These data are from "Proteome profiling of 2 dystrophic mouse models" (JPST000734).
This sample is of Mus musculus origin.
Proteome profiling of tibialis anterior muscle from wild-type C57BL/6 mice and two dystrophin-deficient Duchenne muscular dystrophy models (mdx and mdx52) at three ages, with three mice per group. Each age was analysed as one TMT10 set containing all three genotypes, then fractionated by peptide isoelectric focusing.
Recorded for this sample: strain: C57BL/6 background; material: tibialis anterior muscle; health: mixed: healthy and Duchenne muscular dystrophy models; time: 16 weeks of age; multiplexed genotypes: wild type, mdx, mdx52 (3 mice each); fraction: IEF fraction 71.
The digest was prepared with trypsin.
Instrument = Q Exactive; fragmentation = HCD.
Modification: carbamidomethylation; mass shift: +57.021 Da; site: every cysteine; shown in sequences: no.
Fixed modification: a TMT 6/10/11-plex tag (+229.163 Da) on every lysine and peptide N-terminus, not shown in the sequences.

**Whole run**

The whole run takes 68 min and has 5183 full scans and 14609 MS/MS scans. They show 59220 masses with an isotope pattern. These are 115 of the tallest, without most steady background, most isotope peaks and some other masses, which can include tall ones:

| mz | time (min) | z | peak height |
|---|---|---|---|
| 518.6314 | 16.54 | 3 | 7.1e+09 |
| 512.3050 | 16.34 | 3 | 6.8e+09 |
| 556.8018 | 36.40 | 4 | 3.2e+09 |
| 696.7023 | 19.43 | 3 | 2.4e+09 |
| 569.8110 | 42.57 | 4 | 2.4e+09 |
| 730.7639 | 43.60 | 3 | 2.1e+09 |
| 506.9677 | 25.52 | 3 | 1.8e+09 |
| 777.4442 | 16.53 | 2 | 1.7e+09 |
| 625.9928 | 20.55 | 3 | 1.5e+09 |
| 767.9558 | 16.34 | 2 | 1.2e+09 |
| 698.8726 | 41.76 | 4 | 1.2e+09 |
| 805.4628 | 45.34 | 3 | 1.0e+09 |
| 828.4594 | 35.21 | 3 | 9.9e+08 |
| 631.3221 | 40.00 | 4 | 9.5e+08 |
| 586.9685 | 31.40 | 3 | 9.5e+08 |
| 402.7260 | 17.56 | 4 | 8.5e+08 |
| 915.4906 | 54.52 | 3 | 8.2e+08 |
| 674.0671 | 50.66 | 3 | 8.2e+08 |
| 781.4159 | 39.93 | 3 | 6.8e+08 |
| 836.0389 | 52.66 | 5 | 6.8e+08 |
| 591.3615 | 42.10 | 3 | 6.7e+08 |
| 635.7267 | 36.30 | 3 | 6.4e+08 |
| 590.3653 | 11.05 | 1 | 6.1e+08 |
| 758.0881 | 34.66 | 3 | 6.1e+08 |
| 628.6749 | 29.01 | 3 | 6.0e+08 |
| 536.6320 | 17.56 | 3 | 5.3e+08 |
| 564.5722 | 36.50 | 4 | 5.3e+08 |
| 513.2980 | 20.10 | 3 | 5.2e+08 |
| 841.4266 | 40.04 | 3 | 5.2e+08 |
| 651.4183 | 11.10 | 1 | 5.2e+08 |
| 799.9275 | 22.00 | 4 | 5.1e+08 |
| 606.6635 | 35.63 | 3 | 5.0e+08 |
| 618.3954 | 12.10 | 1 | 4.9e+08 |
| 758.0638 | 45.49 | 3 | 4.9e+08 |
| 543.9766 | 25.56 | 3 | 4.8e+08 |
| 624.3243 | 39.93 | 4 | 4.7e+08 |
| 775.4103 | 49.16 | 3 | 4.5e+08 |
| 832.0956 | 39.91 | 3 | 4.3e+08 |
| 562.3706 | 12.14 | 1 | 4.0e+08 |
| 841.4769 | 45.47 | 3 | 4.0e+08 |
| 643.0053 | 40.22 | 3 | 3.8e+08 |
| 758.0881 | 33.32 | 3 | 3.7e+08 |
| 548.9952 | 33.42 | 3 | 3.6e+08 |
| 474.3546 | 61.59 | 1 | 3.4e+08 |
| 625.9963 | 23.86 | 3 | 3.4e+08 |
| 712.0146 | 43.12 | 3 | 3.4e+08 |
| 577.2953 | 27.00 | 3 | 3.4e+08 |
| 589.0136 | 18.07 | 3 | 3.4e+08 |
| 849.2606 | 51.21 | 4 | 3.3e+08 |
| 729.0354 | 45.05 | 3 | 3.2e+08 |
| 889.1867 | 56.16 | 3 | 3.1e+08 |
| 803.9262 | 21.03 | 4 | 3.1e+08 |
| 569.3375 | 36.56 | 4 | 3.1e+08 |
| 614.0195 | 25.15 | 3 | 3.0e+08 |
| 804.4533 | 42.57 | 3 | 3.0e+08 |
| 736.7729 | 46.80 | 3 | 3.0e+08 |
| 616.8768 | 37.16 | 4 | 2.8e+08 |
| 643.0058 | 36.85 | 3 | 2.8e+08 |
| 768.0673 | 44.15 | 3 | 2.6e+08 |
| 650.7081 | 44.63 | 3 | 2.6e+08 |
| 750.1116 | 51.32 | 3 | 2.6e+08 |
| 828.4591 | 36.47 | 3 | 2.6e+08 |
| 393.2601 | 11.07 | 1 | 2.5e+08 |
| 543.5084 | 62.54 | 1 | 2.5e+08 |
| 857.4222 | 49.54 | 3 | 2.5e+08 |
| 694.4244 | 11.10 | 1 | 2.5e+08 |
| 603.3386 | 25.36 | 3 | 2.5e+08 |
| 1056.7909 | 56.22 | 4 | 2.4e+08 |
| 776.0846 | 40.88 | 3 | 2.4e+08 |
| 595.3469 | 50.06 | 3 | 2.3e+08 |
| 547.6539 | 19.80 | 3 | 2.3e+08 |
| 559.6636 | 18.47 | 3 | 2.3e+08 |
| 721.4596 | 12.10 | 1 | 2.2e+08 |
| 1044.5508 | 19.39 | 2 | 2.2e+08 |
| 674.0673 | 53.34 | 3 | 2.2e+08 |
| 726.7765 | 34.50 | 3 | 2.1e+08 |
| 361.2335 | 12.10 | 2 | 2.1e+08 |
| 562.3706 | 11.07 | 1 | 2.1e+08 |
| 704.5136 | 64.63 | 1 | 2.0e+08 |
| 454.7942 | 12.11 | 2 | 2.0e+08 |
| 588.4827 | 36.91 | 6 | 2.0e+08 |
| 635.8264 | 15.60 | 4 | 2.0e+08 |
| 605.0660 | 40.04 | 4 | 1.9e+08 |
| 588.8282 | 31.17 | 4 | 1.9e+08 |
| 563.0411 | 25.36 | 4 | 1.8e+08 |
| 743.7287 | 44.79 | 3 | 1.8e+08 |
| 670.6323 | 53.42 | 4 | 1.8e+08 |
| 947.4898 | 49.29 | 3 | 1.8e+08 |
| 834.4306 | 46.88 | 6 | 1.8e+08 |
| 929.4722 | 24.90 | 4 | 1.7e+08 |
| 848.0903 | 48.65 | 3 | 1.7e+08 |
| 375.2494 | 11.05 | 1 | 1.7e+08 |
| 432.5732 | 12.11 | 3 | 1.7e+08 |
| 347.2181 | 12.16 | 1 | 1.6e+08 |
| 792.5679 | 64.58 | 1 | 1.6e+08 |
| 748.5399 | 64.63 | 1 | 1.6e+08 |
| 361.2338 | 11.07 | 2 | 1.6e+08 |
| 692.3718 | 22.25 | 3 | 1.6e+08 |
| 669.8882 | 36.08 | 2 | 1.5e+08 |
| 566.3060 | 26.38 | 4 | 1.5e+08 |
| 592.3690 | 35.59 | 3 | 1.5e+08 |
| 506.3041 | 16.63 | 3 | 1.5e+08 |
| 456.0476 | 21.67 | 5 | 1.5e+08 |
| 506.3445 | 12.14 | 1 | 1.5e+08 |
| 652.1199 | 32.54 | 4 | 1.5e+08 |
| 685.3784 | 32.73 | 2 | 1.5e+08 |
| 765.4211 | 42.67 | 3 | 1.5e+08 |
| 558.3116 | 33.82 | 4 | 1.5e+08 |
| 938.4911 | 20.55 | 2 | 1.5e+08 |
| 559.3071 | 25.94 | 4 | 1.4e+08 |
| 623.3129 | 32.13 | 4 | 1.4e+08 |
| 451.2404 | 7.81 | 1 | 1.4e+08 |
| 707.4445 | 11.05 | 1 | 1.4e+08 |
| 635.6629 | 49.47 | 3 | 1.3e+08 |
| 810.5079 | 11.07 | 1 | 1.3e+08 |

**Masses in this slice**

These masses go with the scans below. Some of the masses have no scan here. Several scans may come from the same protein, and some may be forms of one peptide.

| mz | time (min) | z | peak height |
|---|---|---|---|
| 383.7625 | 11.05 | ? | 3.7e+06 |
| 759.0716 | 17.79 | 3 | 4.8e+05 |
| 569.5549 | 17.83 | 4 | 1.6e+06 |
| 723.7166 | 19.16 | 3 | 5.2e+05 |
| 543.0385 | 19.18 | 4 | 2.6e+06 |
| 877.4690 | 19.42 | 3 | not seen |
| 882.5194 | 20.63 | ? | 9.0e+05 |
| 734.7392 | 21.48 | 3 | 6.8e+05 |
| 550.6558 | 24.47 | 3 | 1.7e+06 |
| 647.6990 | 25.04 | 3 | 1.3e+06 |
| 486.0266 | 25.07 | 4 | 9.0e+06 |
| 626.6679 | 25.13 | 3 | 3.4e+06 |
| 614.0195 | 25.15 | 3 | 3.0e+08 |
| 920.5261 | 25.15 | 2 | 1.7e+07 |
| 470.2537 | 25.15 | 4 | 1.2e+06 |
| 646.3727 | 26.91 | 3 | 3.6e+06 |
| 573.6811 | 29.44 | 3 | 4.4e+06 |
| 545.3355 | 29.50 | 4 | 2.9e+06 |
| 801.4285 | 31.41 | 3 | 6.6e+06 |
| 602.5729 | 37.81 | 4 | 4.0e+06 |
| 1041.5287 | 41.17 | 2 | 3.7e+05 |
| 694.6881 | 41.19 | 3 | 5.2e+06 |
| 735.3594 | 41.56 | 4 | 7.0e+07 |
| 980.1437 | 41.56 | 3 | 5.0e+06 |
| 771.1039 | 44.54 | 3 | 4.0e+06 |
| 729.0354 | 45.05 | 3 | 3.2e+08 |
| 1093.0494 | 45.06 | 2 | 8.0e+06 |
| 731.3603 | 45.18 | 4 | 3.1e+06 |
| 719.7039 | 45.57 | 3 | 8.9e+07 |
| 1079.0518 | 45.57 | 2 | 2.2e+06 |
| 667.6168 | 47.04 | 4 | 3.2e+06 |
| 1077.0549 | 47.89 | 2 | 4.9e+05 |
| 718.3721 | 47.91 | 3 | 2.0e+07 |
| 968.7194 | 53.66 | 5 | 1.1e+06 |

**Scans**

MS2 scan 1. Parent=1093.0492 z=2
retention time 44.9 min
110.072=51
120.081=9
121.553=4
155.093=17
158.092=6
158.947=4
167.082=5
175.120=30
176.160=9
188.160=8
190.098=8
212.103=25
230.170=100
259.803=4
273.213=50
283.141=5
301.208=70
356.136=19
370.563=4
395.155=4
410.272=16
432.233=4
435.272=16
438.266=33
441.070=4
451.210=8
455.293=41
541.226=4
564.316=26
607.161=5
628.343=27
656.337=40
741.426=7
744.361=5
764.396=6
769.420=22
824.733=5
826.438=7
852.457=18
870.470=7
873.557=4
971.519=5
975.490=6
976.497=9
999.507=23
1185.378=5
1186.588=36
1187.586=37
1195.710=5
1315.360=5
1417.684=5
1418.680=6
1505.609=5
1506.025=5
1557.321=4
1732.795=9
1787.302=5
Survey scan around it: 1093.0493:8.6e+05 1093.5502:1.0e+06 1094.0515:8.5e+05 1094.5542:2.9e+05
Peptide candidates:
  AHW(+31.99)LTEPNPNAEELFR (prob. 90%)
Protein: Ryanodine receptor 1 (Ryr1, E9PZQ0)
Peak identities: 175.120 y1 | 435.272 y3 | 564.316 y4 | 764.396 y6 | 975.490 y8 | 1186.588 y10 | 301.208 b1 | 438.266 b2 | 656.337 b3 | 769.420 b4 | 870.470 b5 | 999.507 b6 | 158.092 y1-17 | 852.457 b5-18 | 273.213 a1 | 410.272 a2 | 628.343 a3 | 741.426 a4 | 971.519 a6 | 212.103 PN internal | 283.141 PNA internal | 356.136 HW(+31.99) internal | 541.226 PNAEE internal | 110.072 imm H | 120.081 imm F | 230.170 whole tag | 1187.586 y10+i

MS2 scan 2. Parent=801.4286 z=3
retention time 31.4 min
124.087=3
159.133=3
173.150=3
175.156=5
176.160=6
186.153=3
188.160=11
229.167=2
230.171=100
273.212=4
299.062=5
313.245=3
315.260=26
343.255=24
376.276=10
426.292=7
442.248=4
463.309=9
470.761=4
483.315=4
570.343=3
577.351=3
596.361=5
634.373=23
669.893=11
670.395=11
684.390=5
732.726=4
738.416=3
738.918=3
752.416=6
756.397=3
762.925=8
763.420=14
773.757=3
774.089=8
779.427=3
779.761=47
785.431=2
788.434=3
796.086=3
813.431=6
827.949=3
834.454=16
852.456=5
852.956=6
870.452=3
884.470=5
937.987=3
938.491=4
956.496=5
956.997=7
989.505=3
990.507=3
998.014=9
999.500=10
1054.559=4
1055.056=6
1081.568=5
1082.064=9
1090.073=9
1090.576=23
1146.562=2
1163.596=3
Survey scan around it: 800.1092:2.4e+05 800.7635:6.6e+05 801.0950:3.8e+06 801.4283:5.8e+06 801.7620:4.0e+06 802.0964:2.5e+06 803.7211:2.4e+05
Peptide candidates:
  LM(+15.99)GSNEGEFKAEGNSK isolated at M+1 (prob. 99%)
Protein: Collagen alpha-1(III) chain (Col3a1, P08121)
Peak identities: 376.276 y1 | 463.309 y2 | 577.351 y3 | 634.373 y4 | 763.420 y5 | 834.454 y6 | 596.361 y7^2 | 669.893 y8^2 | 762.925 y10^2 | 956.496 y14^2 | 343.255 b1 | 426.292 b2-64 | 483.315 b3-64 | 570.343 b4-64 | 684.390 b5-64 | 813.431 b6-64 | 870.452 b7-64 | 999.500 b8-64 | 1146.562 b9-64 | 315.260 a1 | 779.761 precursor-64^3 | 230.171 whole tag | 670.395 y8^2+i | 956.997 y14^2+i

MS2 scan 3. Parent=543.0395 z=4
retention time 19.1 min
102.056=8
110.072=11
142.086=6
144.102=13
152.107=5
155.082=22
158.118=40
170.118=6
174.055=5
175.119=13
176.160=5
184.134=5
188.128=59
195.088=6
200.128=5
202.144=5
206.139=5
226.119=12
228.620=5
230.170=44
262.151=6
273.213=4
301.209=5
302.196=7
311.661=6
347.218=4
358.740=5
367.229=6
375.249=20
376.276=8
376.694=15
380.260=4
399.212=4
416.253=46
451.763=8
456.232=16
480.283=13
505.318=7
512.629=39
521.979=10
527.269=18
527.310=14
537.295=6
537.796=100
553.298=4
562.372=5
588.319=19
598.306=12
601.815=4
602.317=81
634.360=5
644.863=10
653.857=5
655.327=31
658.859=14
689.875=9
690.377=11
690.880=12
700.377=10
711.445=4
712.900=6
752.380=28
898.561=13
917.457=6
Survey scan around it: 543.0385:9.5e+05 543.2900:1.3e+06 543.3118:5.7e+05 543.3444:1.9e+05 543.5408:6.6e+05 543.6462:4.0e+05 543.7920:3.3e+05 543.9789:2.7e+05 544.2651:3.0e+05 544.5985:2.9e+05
Peptide candidates:
  EKDQDELTPGAAGHSR (prob. 99%)
Protein: Scaffold attachment factor B2 (Safb2, Q80YR5)
Peak identities: 175.119 y1 | 262.151 y2 | 399.212 y3 | 456.232 y4 | 228.620 y4^2 | 527.269 y5 | 598.306 y6 | 655.327 y7 | 752.380 y8 | 376.694 y8^2 | 358.740 b2^2 | 416.253 b3^2 | 480.283 b4^2 | 537.796 b5^2 | 602.317 b6^2 | 658.859 b7^2 | 700.377 b8-18^2 | 155.082 PG internal | 195.088 GH internal | 226.119 PGA internal | 102.056 imm E | 110.072 imm H | 230.170 whole tag

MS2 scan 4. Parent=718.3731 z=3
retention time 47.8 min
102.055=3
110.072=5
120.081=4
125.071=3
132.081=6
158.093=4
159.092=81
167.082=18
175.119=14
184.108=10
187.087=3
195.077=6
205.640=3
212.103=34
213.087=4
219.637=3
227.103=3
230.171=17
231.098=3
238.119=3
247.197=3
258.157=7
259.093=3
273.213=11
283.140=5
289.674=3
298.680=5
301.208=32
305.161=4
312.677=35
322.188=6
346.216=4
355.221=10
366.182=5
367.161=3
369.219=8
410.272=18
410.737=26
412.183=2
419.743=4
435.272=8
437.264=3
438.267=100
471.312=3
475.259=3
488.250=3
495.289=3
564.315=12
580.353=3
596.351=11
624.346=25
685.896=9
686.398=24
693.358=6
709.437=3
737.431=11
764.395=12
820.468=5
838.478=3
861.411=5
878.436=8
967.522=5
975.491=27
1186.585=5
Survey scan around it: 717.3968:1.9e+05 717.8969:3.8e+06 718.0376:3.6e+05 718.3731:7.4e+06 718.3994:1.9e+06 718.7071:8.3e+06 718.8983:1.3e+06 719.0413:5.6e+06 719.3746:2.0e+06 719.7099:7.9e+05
Relative to scan 1, this peptide measures about 31.99 Da lighter. Shared peaks include that scan's b1, b2, y1, y3, y4, y6, y8 and y10. Shifted by that mass: scan 1's b3 to 624.346, b4 to 737.431, b5 to 838.478, b6 to 967.522.
Peptide candidates:
  AHWLTEPNPNAEELFR (prob. 99%)
Protein: Ryanodine receptor 1 (Ryr1, E9PZQ0)
Peak identities: 175.119 y1 | 322.188 y2 | 435.272 y3 | 564.315 y4 | 693.358 y5 | 764.395 y6 | 878.436 y7 | 975.491 y8 | 488.250 y8^2 | 1186.585 y10 | 301.208 b1 | 438.267 b2 | 219.637 b2^2 | 624.346 b3 | 312.677 b3^2 | 737.431 b4 | 369.219 b4^2 | 838.478 b5 | 419.743 b5^2 | 967.522 b6 | 158.093 y1-17 | 305.161 y2-17 | 861.411 y7-17 | 820.468 b5-18 | 410.737 b5-18^2 | 475.259 b6-18^2 | 273.213 a1 | 410.272 a2 | 596.351 a3 | 709.437 a4 | 184.108 PN-28 internal | 212.103 PN internal | 213.087 TE-18 internal | 227.103 EP internal | 231.098 TE internal | 259.093 EE internal | 283.140 PNA internal | 412.183 PNAE internal | 102.055 imm E | 110.072 imm H | 120.081 imm F | 159.092 imm W | 230.171 whole tag

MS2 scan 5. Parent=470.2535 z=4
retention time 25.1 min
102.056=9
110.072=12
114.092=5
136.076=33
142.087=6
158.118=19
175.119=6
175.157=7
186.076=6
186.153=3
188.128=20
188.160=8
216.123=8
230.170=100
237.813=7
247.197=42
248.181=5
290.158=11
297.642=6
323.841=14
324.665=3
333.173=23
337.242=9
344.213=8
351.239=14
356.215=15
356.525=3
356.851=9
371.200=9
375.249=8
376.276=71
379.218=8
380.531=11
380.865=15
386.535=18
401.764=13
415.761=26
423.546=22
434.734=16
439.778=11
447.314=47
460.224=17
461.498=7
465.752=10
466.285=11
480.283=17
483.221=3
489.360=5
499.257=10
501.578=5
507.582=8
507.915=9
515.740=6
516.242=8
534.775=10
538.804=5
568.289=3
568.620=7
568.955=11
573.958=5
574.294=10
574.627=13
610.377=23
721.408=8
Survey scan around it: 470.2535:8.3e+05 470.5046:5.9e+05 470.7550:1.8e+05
Peptide candidates:
  NKEEAAEYAK + a calcium ion in place of two protons (+37.947 Da) (site open) (prob. 90%)
Protein: Small ribosomal subunit protein eS6 (Rps6, P62754)
Peak identities: 376.276 y1 | 447.314 y2 | 610.377 y3 | 344.213 b1 | 351.239 b2^2 | 415.761 b3^2 | 499.257 b4^2 | 534.775 b5^2 | 721.408 y4-18 | 515.740 y7-18^2 | 465.752 precursor-18^4 | 102.056 imm E | 136.076 imm Y | 230.170 whole tag

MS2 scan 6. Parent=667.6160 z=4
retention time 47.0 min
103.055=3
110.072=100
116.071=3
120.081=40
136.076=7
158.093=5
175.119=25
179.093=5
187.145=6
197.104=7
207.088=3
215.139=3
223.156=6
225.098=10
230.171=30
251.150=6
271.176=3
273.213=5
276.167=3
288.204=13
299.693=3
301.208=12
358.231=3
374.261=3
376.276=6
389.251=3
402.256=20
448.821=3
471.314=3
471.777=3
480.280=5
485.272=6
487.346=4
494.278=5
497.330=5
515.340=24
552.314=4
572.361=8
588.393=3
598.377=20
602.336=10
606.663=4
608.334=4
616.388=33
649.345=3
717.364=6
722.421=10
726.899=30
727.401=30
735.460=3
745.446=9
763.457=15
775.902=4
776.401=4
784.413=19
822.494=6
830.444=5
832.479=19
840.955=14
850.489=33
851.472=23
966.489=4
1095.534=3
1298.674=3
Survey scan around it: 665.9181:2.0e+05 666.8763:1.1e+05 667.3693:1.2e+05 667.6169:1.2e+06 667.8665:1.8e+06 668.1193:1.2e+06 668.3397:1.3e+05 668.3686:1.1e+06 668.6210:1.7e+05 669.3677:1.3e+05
Peptide candidates:
  ATLTFSHLN(+0.98)KEDEGLYTIR (prob. 99%)
Protein: Myomesin-1 (Myom1, Q62234)
Peak identities: 175.119 y1 | 288.204 y2 | 389.251 y3 | 552.314 y4 | 722.421 y6 | 851.472 y7 | 966.489 y8 | 1095.534 y9 | 726.899 y10^2 | 784.413 y11^2 | 840.955 y12^2 | 606.663 y13^3 | 301.208 b1 | 402.256 b2 | 515.340 b3 | 616.388 b4 | 763.457 b5 | 850.489 b6 | 494.278 b7^2 | 608.334 b9^2 | 649.345 b13^3 | 158.093 y1-17 | 271.176 y2-17 | 775.902 y11-17^2 | 497.330 b3-18 | 598.377 b4-18 | 745.446 b5-18 | 832.479 b6-18 | 485.272 b7-18^2 | 273.213 a1 | 374.261 a2 | 487.346 a3 | 588.393 a4 | 735.460 a5 | 822.494 a6 | 187.145 TL-28 internal | 197.104 SH-28 internal | 207.088 SH-18 internal | 215.139 TL internal | 223.156 HL-28 internal | 225.098 SH internal | 251.150 HL internal | 602.336 N(+0.98)KE internal | 717.364 N(+0.98)KED internal | 110.072 imm H | 120.081 imm F | 136.076 imm Y | 230.171 whole tag | 727.401 y10^2+i | 776.401 y11-17^2+i

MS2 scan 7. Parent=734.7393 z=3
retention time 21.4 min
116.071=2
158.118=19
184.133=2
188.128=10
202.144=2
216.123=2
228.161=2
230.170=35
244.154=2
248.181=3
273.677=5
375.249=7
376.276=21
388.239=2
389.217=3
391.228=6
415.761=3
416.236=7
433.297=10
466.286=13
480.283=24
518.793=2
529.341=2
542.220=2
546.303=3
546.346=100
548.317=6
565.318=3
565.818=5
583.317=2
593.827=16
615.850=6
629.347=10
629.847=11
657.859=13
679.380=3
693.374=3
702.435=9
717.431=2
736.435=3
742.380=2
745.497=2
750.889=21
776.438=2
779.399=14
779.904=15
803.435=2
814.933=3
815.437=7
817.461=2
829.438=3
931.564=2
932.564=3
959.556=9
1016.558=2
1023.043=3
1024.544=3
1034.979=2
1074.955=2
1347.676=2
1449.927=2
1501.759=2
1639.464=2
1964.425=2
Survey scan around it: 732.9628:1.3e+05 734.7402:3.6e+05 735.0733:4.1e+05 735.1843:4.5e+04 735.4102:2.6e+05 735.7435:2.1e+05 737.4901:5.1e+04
Peptide candidates:
  GEKGEP(+15.99)GGAGADGVP(+15.99)GK (prob. 75%)
Protein: Collagen alpha-1(III) chain (Col3a1, P08121), if the peptide is right
Peak identities: 376.276 y1 | 433.297 y2 | 546.346 y3 | 273.677 y3^2 | 702.435 y5 | 817.461 y6 | 1016.558 y9 | 416.236 b2 | 415.761 b4^2 | 959.556 b5 | 480.283 b5^2 | 565.318 b7^2 | 593.827 b8^2 | 629.347 b9^2 | 657.859 b10^2 | 693.374 b11^2 | 750.889 b12^2 | 779.399 b13^2 | 742.380 b12-17^2 | 388.239 a2 | 745.497 a3 | 931.564 a5 | 230.170 whole tag | 629.847 b9^2+i | 779.904 b13^2+i

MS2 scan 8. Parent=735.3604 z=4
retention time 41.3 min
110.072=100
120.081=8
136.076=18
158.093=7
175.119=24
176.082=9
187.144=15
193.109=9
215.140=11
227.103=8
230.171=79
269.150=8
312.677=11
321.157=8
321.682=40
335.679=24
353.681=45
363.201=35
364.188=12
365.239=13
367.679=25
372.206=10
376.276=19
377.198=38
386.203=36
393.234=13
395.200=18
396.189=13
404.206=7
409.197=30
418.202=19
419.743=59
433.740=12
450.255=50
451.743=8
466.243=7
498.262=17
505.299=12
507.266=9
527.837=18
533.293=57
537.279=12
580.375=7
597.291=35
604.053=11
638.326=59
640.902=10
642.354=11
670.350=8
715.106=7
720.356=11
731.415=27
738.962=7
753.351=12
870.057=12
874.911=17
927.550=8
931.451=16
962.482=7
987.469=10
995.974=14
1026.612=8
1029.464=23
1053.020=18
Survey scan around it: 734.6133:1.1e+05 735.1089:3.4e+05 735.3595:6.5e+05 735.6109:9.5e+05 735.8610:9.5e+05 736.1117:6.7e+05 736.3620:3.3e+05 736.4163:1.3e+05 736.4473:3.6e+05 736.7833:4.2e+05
Peptide candidates:
  YGM(+15.99)HTLEISKCDFEDTAQYR (prob. 99%)
Protein: Myomesin-1 (Myom1, Q62234)
Peak identities: 175.119 y1 | 466.243 y3 | 537.279 y4 | 638.326 y5 | 753.351 y6 | 1029.464 y8 | 874.911 y12^2 | 931.451 y13^2 | 995.974 y14^2 | 393.234 b1 | 450.255 b2 | 597.291 b3 | 367.679 b4^2 | 418.202 b5^2 | 158.093 y1-17 | 321.157 y2-17 | 987.469 y14-17^2 | 533.293 b3-64 | 670.350 b4-64 | 409.197 b5-18^2 | 365.239 a1 | 720.356 SKCD internal | 110.072 imm H | 120.081 imm F | 136.076 imm Y | 230.171 whole tag

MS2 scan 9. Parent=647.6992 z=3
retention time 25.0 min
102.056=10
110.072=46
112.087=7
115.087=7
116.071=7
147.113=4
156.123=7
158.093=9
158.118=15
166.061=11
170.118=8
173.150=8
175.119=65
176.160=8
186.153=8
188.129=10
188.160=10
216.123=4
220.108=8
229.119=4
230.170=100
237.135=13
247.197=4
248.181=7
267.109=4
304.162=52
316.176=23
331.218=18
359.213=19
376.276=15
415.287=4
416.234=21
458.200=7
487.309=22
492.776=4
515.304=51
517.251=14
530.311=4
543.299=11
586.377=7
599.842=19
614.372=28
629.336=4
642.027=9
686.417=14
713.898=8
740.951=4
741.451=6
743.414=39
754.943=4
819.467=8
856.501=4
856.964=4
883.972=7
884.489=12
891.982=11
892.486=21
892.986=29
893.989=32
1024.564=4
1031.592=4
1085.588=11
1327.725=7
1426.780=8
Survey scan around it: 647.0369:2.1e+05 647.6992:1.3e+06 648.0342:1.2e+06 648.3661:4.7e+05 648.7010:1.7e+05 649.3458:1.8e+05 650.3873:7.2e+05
Peptide candidates:
  EGVVEITGKHEER (prob. 99%)
Protein: Heat shock protein beta-1 (Hspb1, P14602)
Peak identities: 175.119 y1 | 304.162 y2 | 492.776 y6^2 | 1085.588 y7 | 543.299 y7^2 | 599.842 y8^2 | 1327.725 y9 | 1426.780 y10 | 713.898 y10^2 | 359.213 b1 | 416.234 b2 | 515.304 b3 | 614.372 b4 | 743.414 b5 | 856.501 b6 | 686.417 b9^2 | 754.943 b10^2 | 819.467 b11^2 | 158.093 y1-17 | 331.218 a1 | 487.309 a3 | 586.377 a4 | 642.027 precursor-17^3 | 229.119 VE internal | 267.109 HE internal | 415.287 GK internal | 102.056 imm E | 110.072 imm H | 112.087 imm R-17 | 230.170 whole tag

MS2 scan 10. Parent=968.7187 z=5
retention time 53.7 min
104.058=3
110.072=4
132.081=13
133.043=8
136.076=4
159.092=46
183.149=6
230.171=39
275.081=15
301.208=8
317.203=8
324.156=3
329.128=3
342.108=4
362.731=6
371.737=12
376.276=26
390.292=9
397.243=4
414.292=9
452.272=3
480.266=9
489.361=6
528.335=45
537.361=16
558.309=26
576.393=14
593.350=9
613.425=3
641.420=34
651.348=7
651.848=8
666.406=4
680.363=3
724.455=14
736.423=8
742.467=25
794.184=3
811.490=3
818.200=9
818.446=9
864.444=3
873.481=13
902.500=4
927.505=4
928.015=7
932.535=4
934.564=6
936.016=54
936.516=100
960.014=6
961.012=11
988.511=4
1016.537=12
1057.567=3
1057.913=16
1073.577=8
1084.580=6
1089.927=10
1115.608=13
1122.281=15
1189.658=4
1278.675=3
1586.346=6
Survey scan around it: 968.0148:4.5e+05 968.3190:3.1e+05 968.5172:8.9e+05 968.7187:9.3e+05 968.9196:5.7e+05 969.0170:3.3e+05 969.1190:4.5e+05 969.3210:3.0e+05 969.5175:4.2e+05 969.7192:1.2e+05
Peptide candidates:
  ALNLTCNVWGDPPPEVSWLKNEKPLTSDDHCSLK isolated at M+2 (prob. 90%)
  ALNLTCNVWGDPPPEVSWLKN(+0.98)EKPLTSDDHCSLK isolated at M+1 (prob. 10%)
Protein: Myomesin-1 (Myom1, Q62234)
Peak identities for the first candidate: 376.276 y1 | 489.361 y2 | 576.393 y3 | 736.423 y4 | 873.481 y5 | 988.511 y6 | 1089.927 y22^3 | 1122.281 y23^3 | 301.208 b1 | 414.292 b2 | 528.335 b3 | 641.420 b4 | 742.467 b5 | 902.500 b6 | 1016.537 b7 | 1115.608 b8 | 724.455 b5-18 | 613.425 a4 | 324.156 PPE internal | 110.072 imm H | 133.043 imm C(cam) | 159.092 imm W | 230.171 whole tag

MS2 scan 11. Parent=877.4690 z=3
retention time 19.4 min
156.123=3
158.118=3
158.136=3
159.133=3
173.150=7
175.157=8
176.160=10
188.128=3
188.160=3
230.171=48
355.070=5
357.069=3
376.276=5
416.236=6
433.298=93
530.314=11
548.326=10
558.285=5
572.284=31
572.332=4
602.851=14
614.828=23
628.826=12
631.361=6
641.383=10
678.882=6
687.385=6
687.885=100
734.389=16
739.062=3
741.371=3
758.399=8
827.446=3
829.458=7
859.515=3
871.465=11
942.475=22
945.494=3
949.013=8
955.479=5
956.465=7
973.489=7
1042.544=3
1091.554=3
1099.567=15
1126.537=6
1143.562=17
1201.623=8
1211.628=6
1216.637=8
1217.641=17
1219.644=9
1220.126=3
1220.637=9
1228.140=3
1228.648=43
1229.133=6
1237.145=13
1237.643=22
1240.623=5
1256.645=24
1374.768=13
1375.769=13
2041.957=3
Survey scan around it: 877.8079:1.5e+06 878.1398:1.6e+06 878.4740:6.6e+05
Peptide candidates:
  GERGEAGSP(+15.99)GIP(+15.99)GP(+15.99)KGEDGK (prob. 75%)
Protein: Collagen alpha-1(III) chain (Col3a1, P08121), if the peptide is right
Peak identities: 376.276 y1 | 433.298 y2 | 548.326 y3 | 734.389 y5 | 602.851 y7^2 | 631.361 y8^2 | 1374.768 y9 | 687.885 y9^2 | 829.458 y12^2 | 739.062 y18^3 | 416.236 b2 | 572.332 b3 | 758.399 b5 | 973.489 b8 | 1143.562 b10 | 572.284 b10^2 | 1256.645 b11 | 628.826 b11^2 | 949.013 b15^2 | 1099.567 b18^2 | 530.314 y3-18 | 678.882 y9-18^2 | 741.371 b5-17 | 955.479 b8-18 | 956.465 b8-17 | 1126.537 b10-17 | 945.494 a8 | 1228.648 a11 | 871.465 precursor-18^3 | 641.383 P(+15.99)GP(+15.99)K internal | 827.446 P(+15.99)GP(+15.99)KGE internal | 230.171 whole tag | 1375.769 y9+i

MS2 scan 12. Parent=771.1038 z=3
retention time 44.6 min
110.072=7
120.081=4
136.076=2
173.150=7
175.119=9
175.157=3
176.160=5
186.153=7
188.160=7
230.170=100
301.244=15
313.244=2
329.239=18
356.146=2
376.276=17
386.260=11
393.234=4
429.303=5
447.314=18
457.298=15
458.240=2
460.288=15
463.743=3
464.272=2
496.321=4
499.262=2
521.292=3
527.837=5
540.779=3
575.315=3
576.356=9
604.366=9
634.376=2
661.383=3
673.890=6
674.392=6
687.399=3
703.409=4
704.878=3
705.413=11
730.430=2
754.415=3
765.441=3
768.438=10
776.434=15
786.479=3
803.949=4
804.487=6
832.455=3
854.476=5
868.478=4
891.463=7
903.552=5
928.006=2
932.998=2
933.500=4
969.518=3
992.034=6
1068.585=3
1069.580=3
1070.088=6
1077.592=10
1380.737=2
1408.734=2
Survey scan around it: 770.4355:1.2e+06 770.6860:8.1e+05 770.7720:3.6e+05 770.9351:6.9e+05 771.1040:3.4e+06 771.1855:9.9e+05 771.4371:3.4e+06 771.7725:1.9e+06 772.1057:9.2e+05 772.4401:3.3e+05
Peptide candidates:
  VGAFTVVCKDAEEAK (prob. 99%)
Protein: Aspartate aminotransferase, mitochondrial (Got2, P05202)
Peak identities: 376.276 y1 | 447.314 y2 | 576.356 y3 | 776.434 y5 | 891.463 y6 | 704.878 y8^2 | 754.415 y9^2 | 854.476 y11^2 | 928.006 y12^2 | 992.034 y14^2 | 329.239 b1 | 386.260 b2 | 457.298 b3 | 604.366 b4 | 705.413 b5 | 804.487 b6 | 903.552 b7 | 768.438 b10^2 | 803.949 b11^2 | 868.478 b12^2 | 932.998 b13^2 | 687.399 b5-18 | 786.479 b6-18 | 301.244 a1 | 429.303 a3 | 120.081 imm F | 230.170 whole tag | 933.500 b13^2+i
Further peaks fit a co-eluting peptide: YAGLKPEELPTCESLKDTIAR (4+, m/z 770.43): 175.119 y1 | 460.288 y4 | 464.272 b2 | 521.292 b3 | 575.315 y5 | 634.376 b4

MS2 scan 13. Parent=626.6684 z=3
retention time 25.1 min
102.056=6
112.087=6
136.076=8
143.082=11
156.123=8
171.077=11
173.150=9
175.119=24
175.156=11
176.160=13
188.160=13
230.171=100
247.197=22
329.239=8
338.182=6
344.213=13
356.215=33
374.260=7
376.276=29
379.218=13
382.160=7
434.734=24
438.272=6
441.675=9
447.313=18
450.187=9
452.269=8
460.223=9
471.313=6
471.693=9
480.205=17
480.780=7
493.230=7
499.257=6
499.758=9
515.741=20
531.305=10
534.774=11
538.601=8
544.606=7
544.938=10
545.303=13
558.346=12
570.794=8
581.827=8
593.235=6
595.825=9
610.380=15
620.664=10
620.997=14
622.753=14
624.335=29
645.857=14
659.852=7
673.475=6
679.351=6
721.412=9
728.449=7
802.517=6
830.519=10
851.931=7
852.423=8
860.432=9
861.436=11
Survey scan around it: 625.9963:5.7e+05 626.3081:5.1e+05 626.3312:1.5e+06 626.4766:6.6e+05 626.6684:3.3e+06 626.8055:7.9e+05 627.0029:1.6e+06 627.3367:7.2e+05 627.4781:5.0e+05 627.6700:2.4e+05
Same neutral mass as scan 5, at another charge and at about the same time. Recurring here: that scan's b1, b4^2, b5^2, y1, y2 and y3.
Peptide candidates:
  NKEEAAEYAK plus a calcium ion in place of two protons (+37.947 Da), site not determined (prob. 90%)
Protein: Small ribosomal subunit protein eS6 (Rps6, P62754)
Peak identities: 376.276 y1 | 447.313 y2 | 610.380 y3 | 344.213 b1 | 830.519 b3 | 499.257 b4^2 | 534.774 b5^2 | 721.412 y4-18 | 515.741 y7-18^2 | 673.475 a2 | 802.517 a3 | 620.664 precursor-18^3 | 620.997 precursor-17^3 | 102.056 imm E | 136.076 imm Y | 230.171 whole tag

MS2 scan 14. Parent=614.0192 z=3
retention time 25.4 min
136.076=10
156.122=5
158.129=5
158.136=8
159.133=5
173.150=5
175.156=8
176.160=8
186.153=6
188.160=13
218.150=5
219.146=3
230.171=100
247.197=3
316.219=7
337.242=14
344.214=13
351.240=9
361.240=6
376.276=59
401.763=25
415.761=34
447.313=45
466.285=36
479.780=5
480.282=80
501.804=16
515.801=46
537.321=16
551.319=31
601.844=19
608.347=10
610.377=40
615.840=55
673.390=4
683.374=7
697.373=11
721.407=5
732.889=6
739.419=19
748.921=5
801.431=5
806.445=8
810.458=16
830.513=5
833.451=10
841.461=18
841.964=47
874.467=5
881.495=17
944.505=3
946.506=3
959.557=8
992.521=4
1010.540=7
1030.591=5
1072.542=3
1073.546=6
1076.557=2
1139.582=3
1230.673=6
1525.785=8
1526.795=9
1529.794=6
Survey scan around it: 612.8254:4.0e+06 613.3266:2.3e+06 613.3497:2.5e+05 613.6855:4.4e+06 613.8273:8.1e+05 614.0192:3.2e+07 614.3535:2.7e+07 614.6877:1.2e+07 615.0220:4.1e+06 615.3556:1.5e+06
Compared with scan 13, this peptide measures about 37.95 Da lighter. Recurring here: that scan's b1, b3, y1, y2 and y3. Shifted by that mass, divided by the ion's charge: that scan's b4^2 to 480.282, b5^2 to 515.801.
Peptide candidates:
  NKEEAAEYAK (prob. 99%)
Protein: Small ribosomal subunit protein eS6 (Rps6, P62754)
Peak identities: 376.276 y1 | 447.313 y2 | 610.377 y3 | 739.419 y4 | 810.458 y5 | 881.495 y6 | 1010.540 y7 | 1139.582 y8 | 748.921 y9^2 | 344.214 b1 | 351.240 b2^2 | 830.513 b3 | 415.761 b3^2 | 959.557 b4 | 480.282 b4^2 | 1030.591 b5 | 515.801 b5^2 | 551.319 b6^2 | 1230.673 b7 | 615.840 b7^2 | 697.373 b8^2 | 732.889 b9^2 | 721.407 y4-18 | 992.521 y7-18 | 316.219 a1 | 608.347 precursor-17^3 | 136.076 imm Y | 230.171 whole tag

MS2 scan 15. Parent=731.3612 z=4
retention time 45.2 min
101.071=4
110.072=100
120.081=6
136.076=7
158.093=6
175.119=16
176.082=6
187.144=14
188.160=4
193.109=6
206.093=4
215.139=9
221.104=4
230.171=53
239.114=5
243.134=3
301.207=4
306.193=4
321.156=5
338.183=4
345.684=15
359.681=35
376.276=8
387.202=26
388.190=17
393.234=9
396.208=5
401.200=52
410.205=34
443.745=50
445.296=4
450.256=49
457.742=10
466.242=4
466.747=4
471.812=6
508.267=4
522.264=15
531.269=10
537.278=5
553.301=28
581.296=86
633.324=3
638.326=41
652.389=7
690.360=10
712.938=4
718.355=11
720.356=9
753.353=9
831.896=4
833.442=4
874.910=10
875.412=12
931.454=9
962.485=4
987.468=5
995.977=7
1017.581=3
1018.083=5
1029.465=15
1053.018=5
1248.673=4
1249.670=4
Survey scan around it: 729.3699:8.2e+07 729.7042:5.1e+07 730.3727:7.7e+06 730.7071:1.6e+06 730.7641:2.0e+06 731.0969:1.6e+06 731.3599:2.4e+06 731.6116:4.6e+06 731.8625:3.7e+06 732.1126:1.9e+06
Relative to scan 8, the neutral mass is about 16.00 Da lighter. The peaks in common include scan 8's y3, y4, y5, y6, y8, y12^2, y13^2 and y14^2. Shifted by that mass, divided by the ion's charge: that scan's b3 to 581.296, b4^2 to 359.681, b5^2 to 410.205.
Peptide candidates:
  YGMHTLEISKCDFEDTAQYR (prob. 99%)
Protein: Myomesin-1 (Myom1, Q62234)
Peak identities: 175.119 y1 | 338.183 y2 | 466.242 y3 | 537.278 y4 | 638.326 y5 | 753.353 y6 | 1029.465 y8 | 874.910 y12^2 | 931.454 y13^2 | 995.977 y14^2 | 393.234 b1 | 450.256 b2 | 581.296 b3 | 718.355 b4 | 359.681 b4^2 | 410.205 b5^2 | 466.747 b6^2 | 531.269 b7^2 | 158.093 y1-17 | 321.156 y2-17 | 987.468 y14-17^2 | 401.200 b5-18^2 | 457.742 b6-18^2 | 522.264 b7-18^2 | 553.301 a3 | 690.360 a4 | 187.144 TL-28 internal | 215.139 TL internal | 221.104 HT-18 internal | 239.114 HT internal | 243.134 LE internal | 445.296 SK internal | 633.324 KCD internal | 720.356 SKCD internal | 101.071 imm Q | 110.072 imm H | 120.081 imm F | 136.076 imm Y | 230.171 whole tag | 875.412 y12^2+i

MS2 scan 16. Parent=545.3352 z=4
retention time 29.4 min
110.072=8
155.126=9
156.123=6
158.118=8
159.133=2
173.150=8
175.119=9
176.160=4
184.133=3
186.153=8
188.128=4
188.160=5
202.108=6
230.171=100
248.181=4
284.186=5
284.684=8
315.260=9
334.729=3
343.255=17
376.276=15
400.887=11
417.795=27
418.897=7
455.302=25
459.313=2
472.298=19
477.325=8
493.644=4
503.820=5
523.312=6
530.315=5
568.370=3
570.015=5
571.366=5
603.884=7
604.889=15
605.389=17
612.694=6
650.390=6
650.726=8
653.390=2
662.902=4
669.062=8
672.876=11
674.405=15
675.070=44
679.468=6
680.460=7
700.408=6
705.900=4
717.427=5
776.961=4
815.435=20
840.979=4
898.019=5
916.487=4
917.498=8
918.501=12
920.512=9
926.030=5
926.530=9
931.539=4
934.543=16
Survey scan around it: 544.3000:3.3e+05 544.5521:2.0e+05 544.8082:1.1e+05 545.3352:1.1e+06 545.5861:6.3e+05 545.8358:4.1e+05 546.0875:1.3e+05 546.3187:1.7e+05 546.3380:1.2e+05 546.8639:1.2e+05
Peptide candidates:
  LEVEN(+0.98)KGDKTK (prob. 99%)
Protein: Myomesin-1 (Myom1, Q62234)
Peak identities: 376.276 y1 | 477.325 y2 | 417.795 y3^2 | 503.820 y5^2 | 455.302 y6^3 | 493.644 y7^3 | 612.694 y10^3 | 343.255 b1 | 472.298 b2 | 571.366 b3 | 700.408 b4 | 815.435 b5 | 672.876 b8^2 | 459.313 y2-18 | 315.260 a1 | 530.315 N(+0.98)KG internal | 230.171 whole tag

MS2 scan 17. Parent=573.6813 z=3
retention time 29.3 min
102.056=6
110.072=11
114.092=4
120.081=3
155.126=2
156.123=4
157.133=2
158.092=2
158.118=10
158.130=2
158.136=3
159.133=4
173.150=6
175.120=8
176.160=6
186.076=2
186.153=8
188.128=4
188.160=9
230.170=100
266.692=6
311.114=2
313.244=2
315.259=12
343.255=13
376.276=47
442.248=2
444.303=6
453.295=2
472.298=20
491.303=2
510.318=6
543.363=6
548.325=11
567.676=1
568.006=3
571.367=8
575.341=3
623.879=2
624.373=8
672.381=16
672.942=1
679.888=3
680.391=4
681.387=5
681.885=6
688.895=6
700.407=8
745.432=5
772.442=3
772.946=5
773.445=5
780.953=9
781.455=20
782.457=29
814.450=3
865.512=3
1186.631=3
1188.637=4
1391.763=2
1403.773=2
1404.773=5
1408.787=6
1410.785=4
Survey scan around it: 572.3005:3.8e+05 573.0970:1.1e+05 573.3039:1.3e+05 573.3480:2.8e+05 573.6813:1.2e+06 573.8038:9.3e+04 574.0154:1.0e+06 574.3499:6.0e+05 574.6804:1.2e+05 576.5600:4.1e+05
Relative to scan 16, the neutral mass is about 459.29 Da lighter. The peaks in common include that scan's b1, b2, b3, b4 and y1.
Peptide candidates:
  LEVENKGDK (prob. 99%)
Protein: Myomesin-1 (Myom1, Q62234)
Peak identities: 376.276 y1 | 491.303 y2 | 548.325 y3 | 453.295 y4^2 | 510.318 y5^2 | 624.373 y7^2 | 688.895 y8^2 | 343.255 b1 | 472.298 b2 | 571.367 b3 | 700.407 b4 | 814.450 b5 | 672.381 b8^2 | 679.888 y8-18^2 | 315.259 a1 | 444.303 a2 | 567.676 precursor-18^3 | 568.006 precursor-17^3 | 102.056 imm E | 230.170 whole tag | 680.391 y8-18^2+i

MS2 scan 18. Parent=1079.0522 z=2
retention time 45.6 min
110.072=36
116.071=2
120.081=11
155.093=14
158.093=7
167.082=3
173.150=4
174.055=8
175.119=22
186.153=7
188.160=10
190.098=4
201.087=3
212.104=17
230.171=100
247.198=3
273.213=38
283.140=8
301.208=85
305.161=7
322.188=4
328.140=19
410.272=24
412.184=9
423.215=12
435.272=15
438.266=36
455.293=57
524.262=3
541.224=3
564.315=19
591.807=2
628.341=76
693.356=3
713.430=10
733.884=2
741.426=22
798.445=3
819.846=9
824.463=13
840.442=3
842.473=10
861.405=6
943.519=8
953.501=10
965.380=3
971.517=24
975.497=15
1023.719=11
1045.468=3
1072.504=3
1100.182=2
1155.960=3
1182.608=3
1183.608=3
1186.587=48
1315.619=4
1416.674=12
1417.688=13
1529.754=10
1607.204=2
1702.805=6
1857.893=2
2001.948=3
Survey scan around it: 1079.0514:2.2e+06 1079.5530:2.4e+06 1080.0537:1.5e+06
Compared with scan 4, the neutral mass is about 3.99 Da heavier. Shared peaks include scan 4's b2, y1, y2, y3, y4, y5, y8 and y10. Shifted by that mass: scan 4's b3 to 628.341, b4 to 741.426, b5 to 842.473, b6 to 971.517.
Peptide candidates:
  AHW(+3.99)LTEPNPNAEELFR (prob. 90%)
Protein: Ryanodine receptor 1 (Ryr1, E9PZQ0)
Peak identities: 175.119 y1 | 322.188 y2 | 435.272 y3 | 564.315 y4 | 693.356 y5 | 975.497 y8 | 1186.587 y10 | 1315.619 y11 | 1416.674 y12 | 1529.754 y13 | 301.208 b1 | 438.266 b2 | 628.341 b3 | 741.426 b4 | 842.473 b5 | 971.517 b6 | 1182.608 b8 | 591.807 b8^2 | 158.093 y1-17 | 305.161 y2-17 | 861.405 y7-17 | 1072.504 y9-17 | 1702.805 y14-17 | 824.463 b5-18 | 953.501 b6-18 | 273.213 a1 | 410.272 a2 | 713.430 a4 | 943.519 a6 | 201.087 AE internal | 212.104 PN internal | 283.140 PNA internal | 328.140 HW(+3.99) internal | 412.184 PNAE internal | 541.224 PNAEE internal | 110.072 imm H | 120.081 imm F | 230.171 whole tag | 1183.608 b8+i | 1417.688 y12+i

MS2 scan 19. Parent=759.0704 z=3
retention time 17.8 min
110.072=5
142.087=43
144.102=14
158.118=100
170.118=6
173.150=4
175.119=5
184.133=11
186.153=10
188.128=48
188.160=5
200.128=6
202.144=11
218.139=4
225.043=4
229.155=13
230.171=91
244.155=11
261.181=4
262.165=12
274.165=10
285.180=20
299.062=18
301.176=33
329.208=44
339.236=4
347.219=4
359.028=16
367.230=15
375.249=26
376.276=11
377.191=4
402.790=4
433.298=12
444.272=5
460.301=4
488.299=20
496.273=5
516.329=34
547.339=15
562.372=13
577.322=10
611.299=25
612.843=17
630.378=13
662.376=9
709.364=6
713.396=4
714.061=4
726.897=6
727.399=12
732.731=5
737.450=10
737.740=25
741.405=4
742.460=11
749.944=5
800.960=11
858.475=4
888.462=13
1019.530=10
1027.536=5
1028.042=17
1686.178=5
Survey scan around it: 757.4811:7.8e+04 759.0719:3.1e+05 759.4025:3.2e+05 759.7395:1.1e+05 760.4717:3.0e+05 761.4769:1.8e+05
Peptide candidates:
  HEDANKAVEEM(+15.99)NGK (prob. 90%)
Protein: Polyadenylate-binding protein (Pabpc4, Q6PHQ9)
Peak identities: 376.276 y1 | 433.298 y2 | 547.339 y3 | 367.230 b1 | 496.273 b2 | 611.299 b3 | 577.322 b6^2 | 612.843 b7^2 | 662.376 b8^2 | 726.897 b9^2 | 630.378 y4-64 | 888.462 y6-64 | 339.236 a1 | 737.740 precursor-64^3 | 110.072 imm H | 230.171 whole tag

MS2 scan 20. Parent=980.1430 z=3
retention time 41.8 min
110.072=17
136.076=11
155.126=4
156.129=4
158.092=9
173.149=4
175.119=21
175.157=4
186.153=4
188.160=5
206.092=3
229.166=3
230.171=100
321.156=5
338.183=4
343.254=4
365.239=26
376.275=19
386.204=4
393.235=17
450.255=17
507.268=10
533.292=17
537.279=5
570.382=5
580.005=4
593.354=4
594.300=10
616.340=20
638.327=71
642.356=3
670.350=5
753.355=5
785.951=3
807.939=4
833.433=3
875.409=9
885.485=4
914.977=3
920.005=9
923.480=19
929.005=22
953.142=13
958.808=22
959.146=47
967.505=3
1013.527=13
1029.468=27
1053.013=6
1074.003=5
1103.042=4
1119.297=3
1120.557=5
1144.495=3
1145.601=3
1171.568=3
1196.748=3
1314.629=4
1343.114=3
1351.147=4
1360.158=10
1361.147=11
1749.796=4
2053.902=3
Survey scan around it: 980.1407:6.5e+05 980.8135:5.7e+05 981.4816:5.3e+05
The same neutral mass as scan 8, in a different charge state and at about the same time. Shared peaks include scan 8's b1, b2, y1, y4, y5, y6 and y8.
Peptide candidates:
  YGM(+15.99)HTLEISKCDFEDTAQYR (prob. 99%)
Protein: Myomesin-1 (Myom1, Q62234)
Peak identities: 175.119 y1 | 338.183 y2 | 537.279 y4 | 638.327 y5 | 753.355 y6 | 1029.468 y8 | 1144.495 y9 | 1103.042 y16^2 | 1171.568 y17^2 | 393.235 b1 | 450.255 b2 | 158.092 y1-17 | 321.156 y2-17 | 533.292 b3-64 | 670.350 b4-64 | 1013.527 b7-64 | 365.239 a1 | 958.808 precursor-64^3 | 110.072 imm H | 136.076 imm Y | 230.171 whole tag | 959.146 precursor-64^3+i

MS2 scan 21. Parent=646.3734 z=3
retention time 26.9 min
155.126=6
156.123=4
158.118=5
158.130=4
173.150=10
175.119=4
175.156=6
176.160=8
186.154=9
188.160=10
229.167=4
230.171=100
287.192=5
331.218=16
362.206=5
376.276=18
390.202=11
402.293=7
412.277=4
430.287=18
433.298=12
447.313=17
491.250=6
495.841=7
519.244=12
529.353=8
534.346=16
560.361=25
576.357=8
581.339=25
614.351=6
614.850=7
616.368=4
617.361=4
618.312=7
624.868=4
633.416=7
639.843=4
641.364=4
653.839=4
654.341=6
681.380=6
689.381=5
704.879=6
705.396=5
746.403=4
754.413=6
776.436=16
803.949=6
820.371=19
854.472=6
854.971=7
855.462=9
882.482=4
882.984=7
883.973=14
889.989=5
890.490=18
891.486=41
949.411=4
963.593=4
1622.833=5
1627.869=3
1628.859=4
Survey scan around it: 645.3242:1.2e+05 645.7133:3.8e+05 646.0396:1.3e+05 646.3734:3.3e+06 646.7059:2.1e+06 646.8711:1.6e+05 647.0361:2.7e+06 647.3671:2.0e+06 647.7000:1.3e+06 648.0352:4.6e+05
Relative to scan 12, the neutral mass is about 374.19 Da lighter. Shared peaks include that scan's y1, y2, y3, y5, y8^2 and y9^2. Moved by the same mass, divided by the ion's charge: that scan's b5 to 331.218 (b1 here), b6 to 430.287 (b2 here), b7 to 529.353 (b3 here), b10^2 to 581.339 (b6^2 here), b12^2 to 681.380 (b8^2 here).
Peptide candidates:
  TVVCKDAEEAK (prob. 99%)
Protein: Aspartate aminotransferase, mitochondrial (Got2, P05202)
Peak identities: 376.276 y1 | 447.313 y2 | 576.357 y3 | 705.396 y4 | 776.436 y5 | 624.868 y7^2 | 704.879 y8^2 | 754.413 y9^2 | 803.949 y10^2 | 331.218 b1 | 430.287 b2 | 529.353 b3 | 689.381 b4 | 581.339 b6^2 | 681.380 b8^2 | 412.277 b2-18 | 402.293 a2 | 617.361 VCK internal | 230.171 whole tag

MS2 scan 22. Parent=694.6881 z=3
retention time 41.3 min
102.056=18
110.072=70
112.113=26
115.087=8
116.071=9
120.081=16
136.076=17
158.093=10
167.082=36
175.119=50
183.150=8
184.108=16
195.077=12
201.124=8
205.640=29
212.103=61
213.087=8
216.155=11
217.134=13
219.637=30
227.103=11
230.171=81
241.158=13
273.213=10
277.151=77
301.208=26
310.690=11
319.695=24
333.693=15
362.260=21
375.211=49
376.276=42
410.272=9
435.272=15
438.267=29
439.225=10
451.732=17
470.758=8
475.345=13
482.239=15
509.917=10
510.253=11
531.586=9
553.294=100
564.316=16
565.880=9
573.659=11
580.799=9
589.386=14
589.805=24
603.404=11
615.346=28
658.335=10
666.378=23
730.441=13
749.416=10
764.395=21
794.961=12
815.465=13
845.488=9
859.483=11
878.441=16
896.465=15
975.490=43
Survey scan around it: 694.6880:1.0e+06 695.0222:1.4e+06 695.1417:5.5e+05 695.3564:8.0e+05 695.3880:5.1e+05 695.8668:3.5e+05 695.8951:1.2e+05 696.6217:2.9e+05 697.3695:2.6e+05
Against scan 4, this peptide measures about 71.06 Da lighter. The peaks in common include scan 4's y1, y3, y4, y6, y7 and y8.
Peptide candidates:
  HWLTEPNPNAEELFR (prob. 90%)
Protein: Ryanodine receptor 1 (Ryr1, E9PZQ0)
Peak identities: 175.119 y1 | 435.272 y3 | 564.316 y4 | 764.395 y6 | 878.441 y7 | 975.490 y8 | 158.093 y1-17 | 102.056 imm E | 110.072 imm H | 120.081 imm F | 230.171 whole tag

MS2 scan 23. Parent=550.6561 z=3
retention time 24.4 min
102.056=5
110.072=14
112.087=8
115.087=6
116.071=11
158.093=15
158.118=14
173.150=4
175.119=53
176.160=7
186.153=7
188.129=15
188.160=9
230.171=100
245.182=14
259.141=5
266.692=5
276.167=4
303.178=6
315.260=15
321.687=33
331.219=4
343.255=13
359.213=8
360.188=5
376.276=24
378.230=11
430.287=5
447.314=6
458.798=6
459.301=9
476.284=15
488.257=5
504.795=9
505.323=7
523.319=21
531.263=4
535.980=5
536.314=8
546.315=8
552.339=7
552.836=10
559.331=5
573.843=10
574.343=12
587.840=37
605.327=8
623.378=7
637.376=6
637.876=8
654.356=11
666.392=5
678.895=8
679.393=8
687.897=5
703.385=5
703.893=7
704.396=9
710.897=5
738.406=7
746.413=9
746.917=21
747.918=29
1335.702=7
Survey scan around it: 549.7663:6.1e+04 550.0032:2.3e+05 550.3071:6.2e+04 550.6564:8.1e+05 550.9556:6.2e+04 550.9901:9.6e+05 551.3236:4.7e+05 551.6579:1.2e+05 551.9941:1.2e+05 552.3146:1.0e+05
Peptide candidates:
  ISEKEEVTTR (prob. 99%)
Protein: Lamin-B2 (Lmnb2, P21619)
Peak identities: 175.119 y1 | 276.167 y2 | 476.284 y4 | 605.327 y5 | 546.315 y7^2 | 654.356 y9^2 | 343.255 b1 | 430.287 b2 | 559.331 b3 | 458.798 b4^2 | 523.319 b5^2 | 587.840 b6^2 | 637.376 b7^2 | 687.897 b8^2 | 158.093 y1-17 | 259.141 y2-17 | 360.188 y3-17 | 678.895 b8-18^2 | 315.260 a1 | 574.343 SEK internal | 703.385 SEKE internal | 102.056 imm E | 112.087 imm R-17 | 230.171 whole tag | 637.876 b7^2+i | 679.393 b8-18^2+i

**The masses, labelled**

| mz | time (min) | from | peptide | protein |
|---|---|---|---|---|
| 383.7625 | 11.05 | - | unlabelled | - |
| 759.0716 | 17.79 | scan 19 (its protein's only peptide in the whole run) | HEDANKAVEEM(+15.99)NGK | Pabpc4 (rests on one peptide) |
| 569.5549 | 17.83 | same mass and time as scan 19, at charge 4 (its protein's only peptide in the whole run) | HEDANKAVEEM(+15.99)NGK | Pabpc4 (rests on one peptide) |
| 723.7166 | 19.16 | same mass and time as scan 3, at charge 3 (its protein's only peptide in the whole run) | EKDQDELTPGAAGHSR | Safb2 (rests on one peptide) |
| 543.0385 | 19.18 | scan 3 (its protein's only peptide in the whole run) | EKDQDELTPGAAGHSR | Safb2 (rests on one peptide) |
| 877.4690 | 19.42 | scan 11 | GERGEAGSP(+15.99)GIP(+15.99)GP(+15.99)KGEDGK (uncertain) | Col3a1, if the peptide is right |
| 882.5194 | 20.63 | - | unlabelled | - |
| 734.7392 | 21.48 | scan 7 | GEKGEP(+15.99)GGAGADGVP(+15.99)GK (uncertain) | Col3a1, if the peptide is right |
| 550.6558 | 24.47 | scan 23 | ISEKEEVTTR | Lmnb2 |
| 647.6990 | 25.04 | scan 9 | EGVVEITGKHEER | Hspb1 |
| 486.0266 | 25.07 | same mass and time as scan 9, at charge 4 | EGVVEITGKHEER | Hspb1 |
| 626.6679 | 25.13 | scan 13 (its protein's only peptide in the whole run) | NKEEAAEYAK + a calcium ion in place of two protons (+37.947 Da) (site open) | Rps6 (rests on one peptide) |
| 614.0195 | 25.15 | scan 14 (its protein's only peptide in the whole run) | NKEEAAEYAK | Rps6 (rests on one peptide) |
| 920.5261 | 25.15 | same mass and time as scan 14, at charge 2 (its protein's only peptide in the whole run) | NKEEAAEYAK | Rps6 (rests on one peptide) |
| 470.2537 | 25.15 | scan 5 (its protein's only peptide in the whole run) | NKEEAAEYAK and a calcium ion in place of two protons (+37.947 Da), position not fixed by the fragments | Rps6 (rests on one peptide) |
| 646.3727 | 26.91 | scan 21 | TVVCKDAEEAK | Got2 |
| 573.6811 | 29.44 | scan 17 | LEVENKGDK | Myom1 |
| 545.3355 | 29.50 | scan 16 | LEVEN(+0.98)KGDKTK | Myom1 |
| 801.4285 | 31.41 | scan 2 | LM(+15.99)GSNEGEFKAEGNSK isolated at M+1 | Col3a1 |
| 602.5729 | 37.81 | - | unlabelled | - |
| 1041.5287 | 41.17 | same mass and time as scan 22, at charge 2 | HWLTEPNPNAEELFR | Ryr1 |
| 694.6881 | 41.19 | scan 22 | HWLTEPNPNAEELFR | Ryr1 |
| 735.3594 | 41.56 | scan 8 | YGM(+15.99)HTLEISKCDFEDTAQYR | Myom1 |
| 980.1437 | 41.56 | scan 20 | YGM(+15.99)HTLEISKCDFEDTAQYR | Myom1 |
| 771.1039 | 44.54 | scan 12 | VGAFTVVCKDAEEAK | Got2 |
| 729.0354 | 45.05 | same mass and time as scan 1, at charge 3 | AHW(+31.99)LTEPNPNAEELFR | Ryr1 |
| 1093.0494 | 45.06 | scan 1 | AHW(+31.99)LTEPNPNAEELFR | Ryr1 |
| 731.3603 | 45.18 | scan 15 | YGMHTLEISKCDFEDTAQYR | Myom1 |
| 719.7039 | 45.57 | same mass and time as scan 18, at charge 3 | AHW(+3.99)LTEPNPNAEELFR | Ryr1 |
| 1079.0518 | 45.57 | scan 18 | AHW(+3.99)LTEPNPNAEELFR | Ryr1 |
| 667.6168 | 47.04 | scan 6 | ATLTFSHLN(+0.98)KEDEGLYTIR | Myom1 |
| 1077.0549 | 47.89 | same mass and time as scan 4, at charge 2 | AHWLTEPNPNAEELFR | Ryr1 |
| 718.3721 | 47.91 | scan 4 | AHWLTEPNPNAEELFR | Ryr1 |
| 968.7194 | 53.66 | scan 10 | ALNLTCNVWGDPPPEVSWLKNEKPLTSDDHCSLK isolated at M+2 | Myom1 |

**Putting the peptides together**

- Scans 1, 4, 18 and 22: 2 peptides of Ryanodine receptor 1 (Ryr1, E9PZQ0). These scans cover residues 3422-3437 of its 5035 residues.
- Scans 6, 8, 10, 15, 16, 17 and 20: 5 peptides of Myomesin-1 (Myom1, Q62234). These scans cover residues 313-332, 445-463, 1166-1176 and 1571-1604 of its 1667 residues.
- Scans 12 and 21: 2 peptides of Aspartate aminotransferase, mitochondrial (Got2, P05202). These scans cover residues 288-302 of its 430 residues.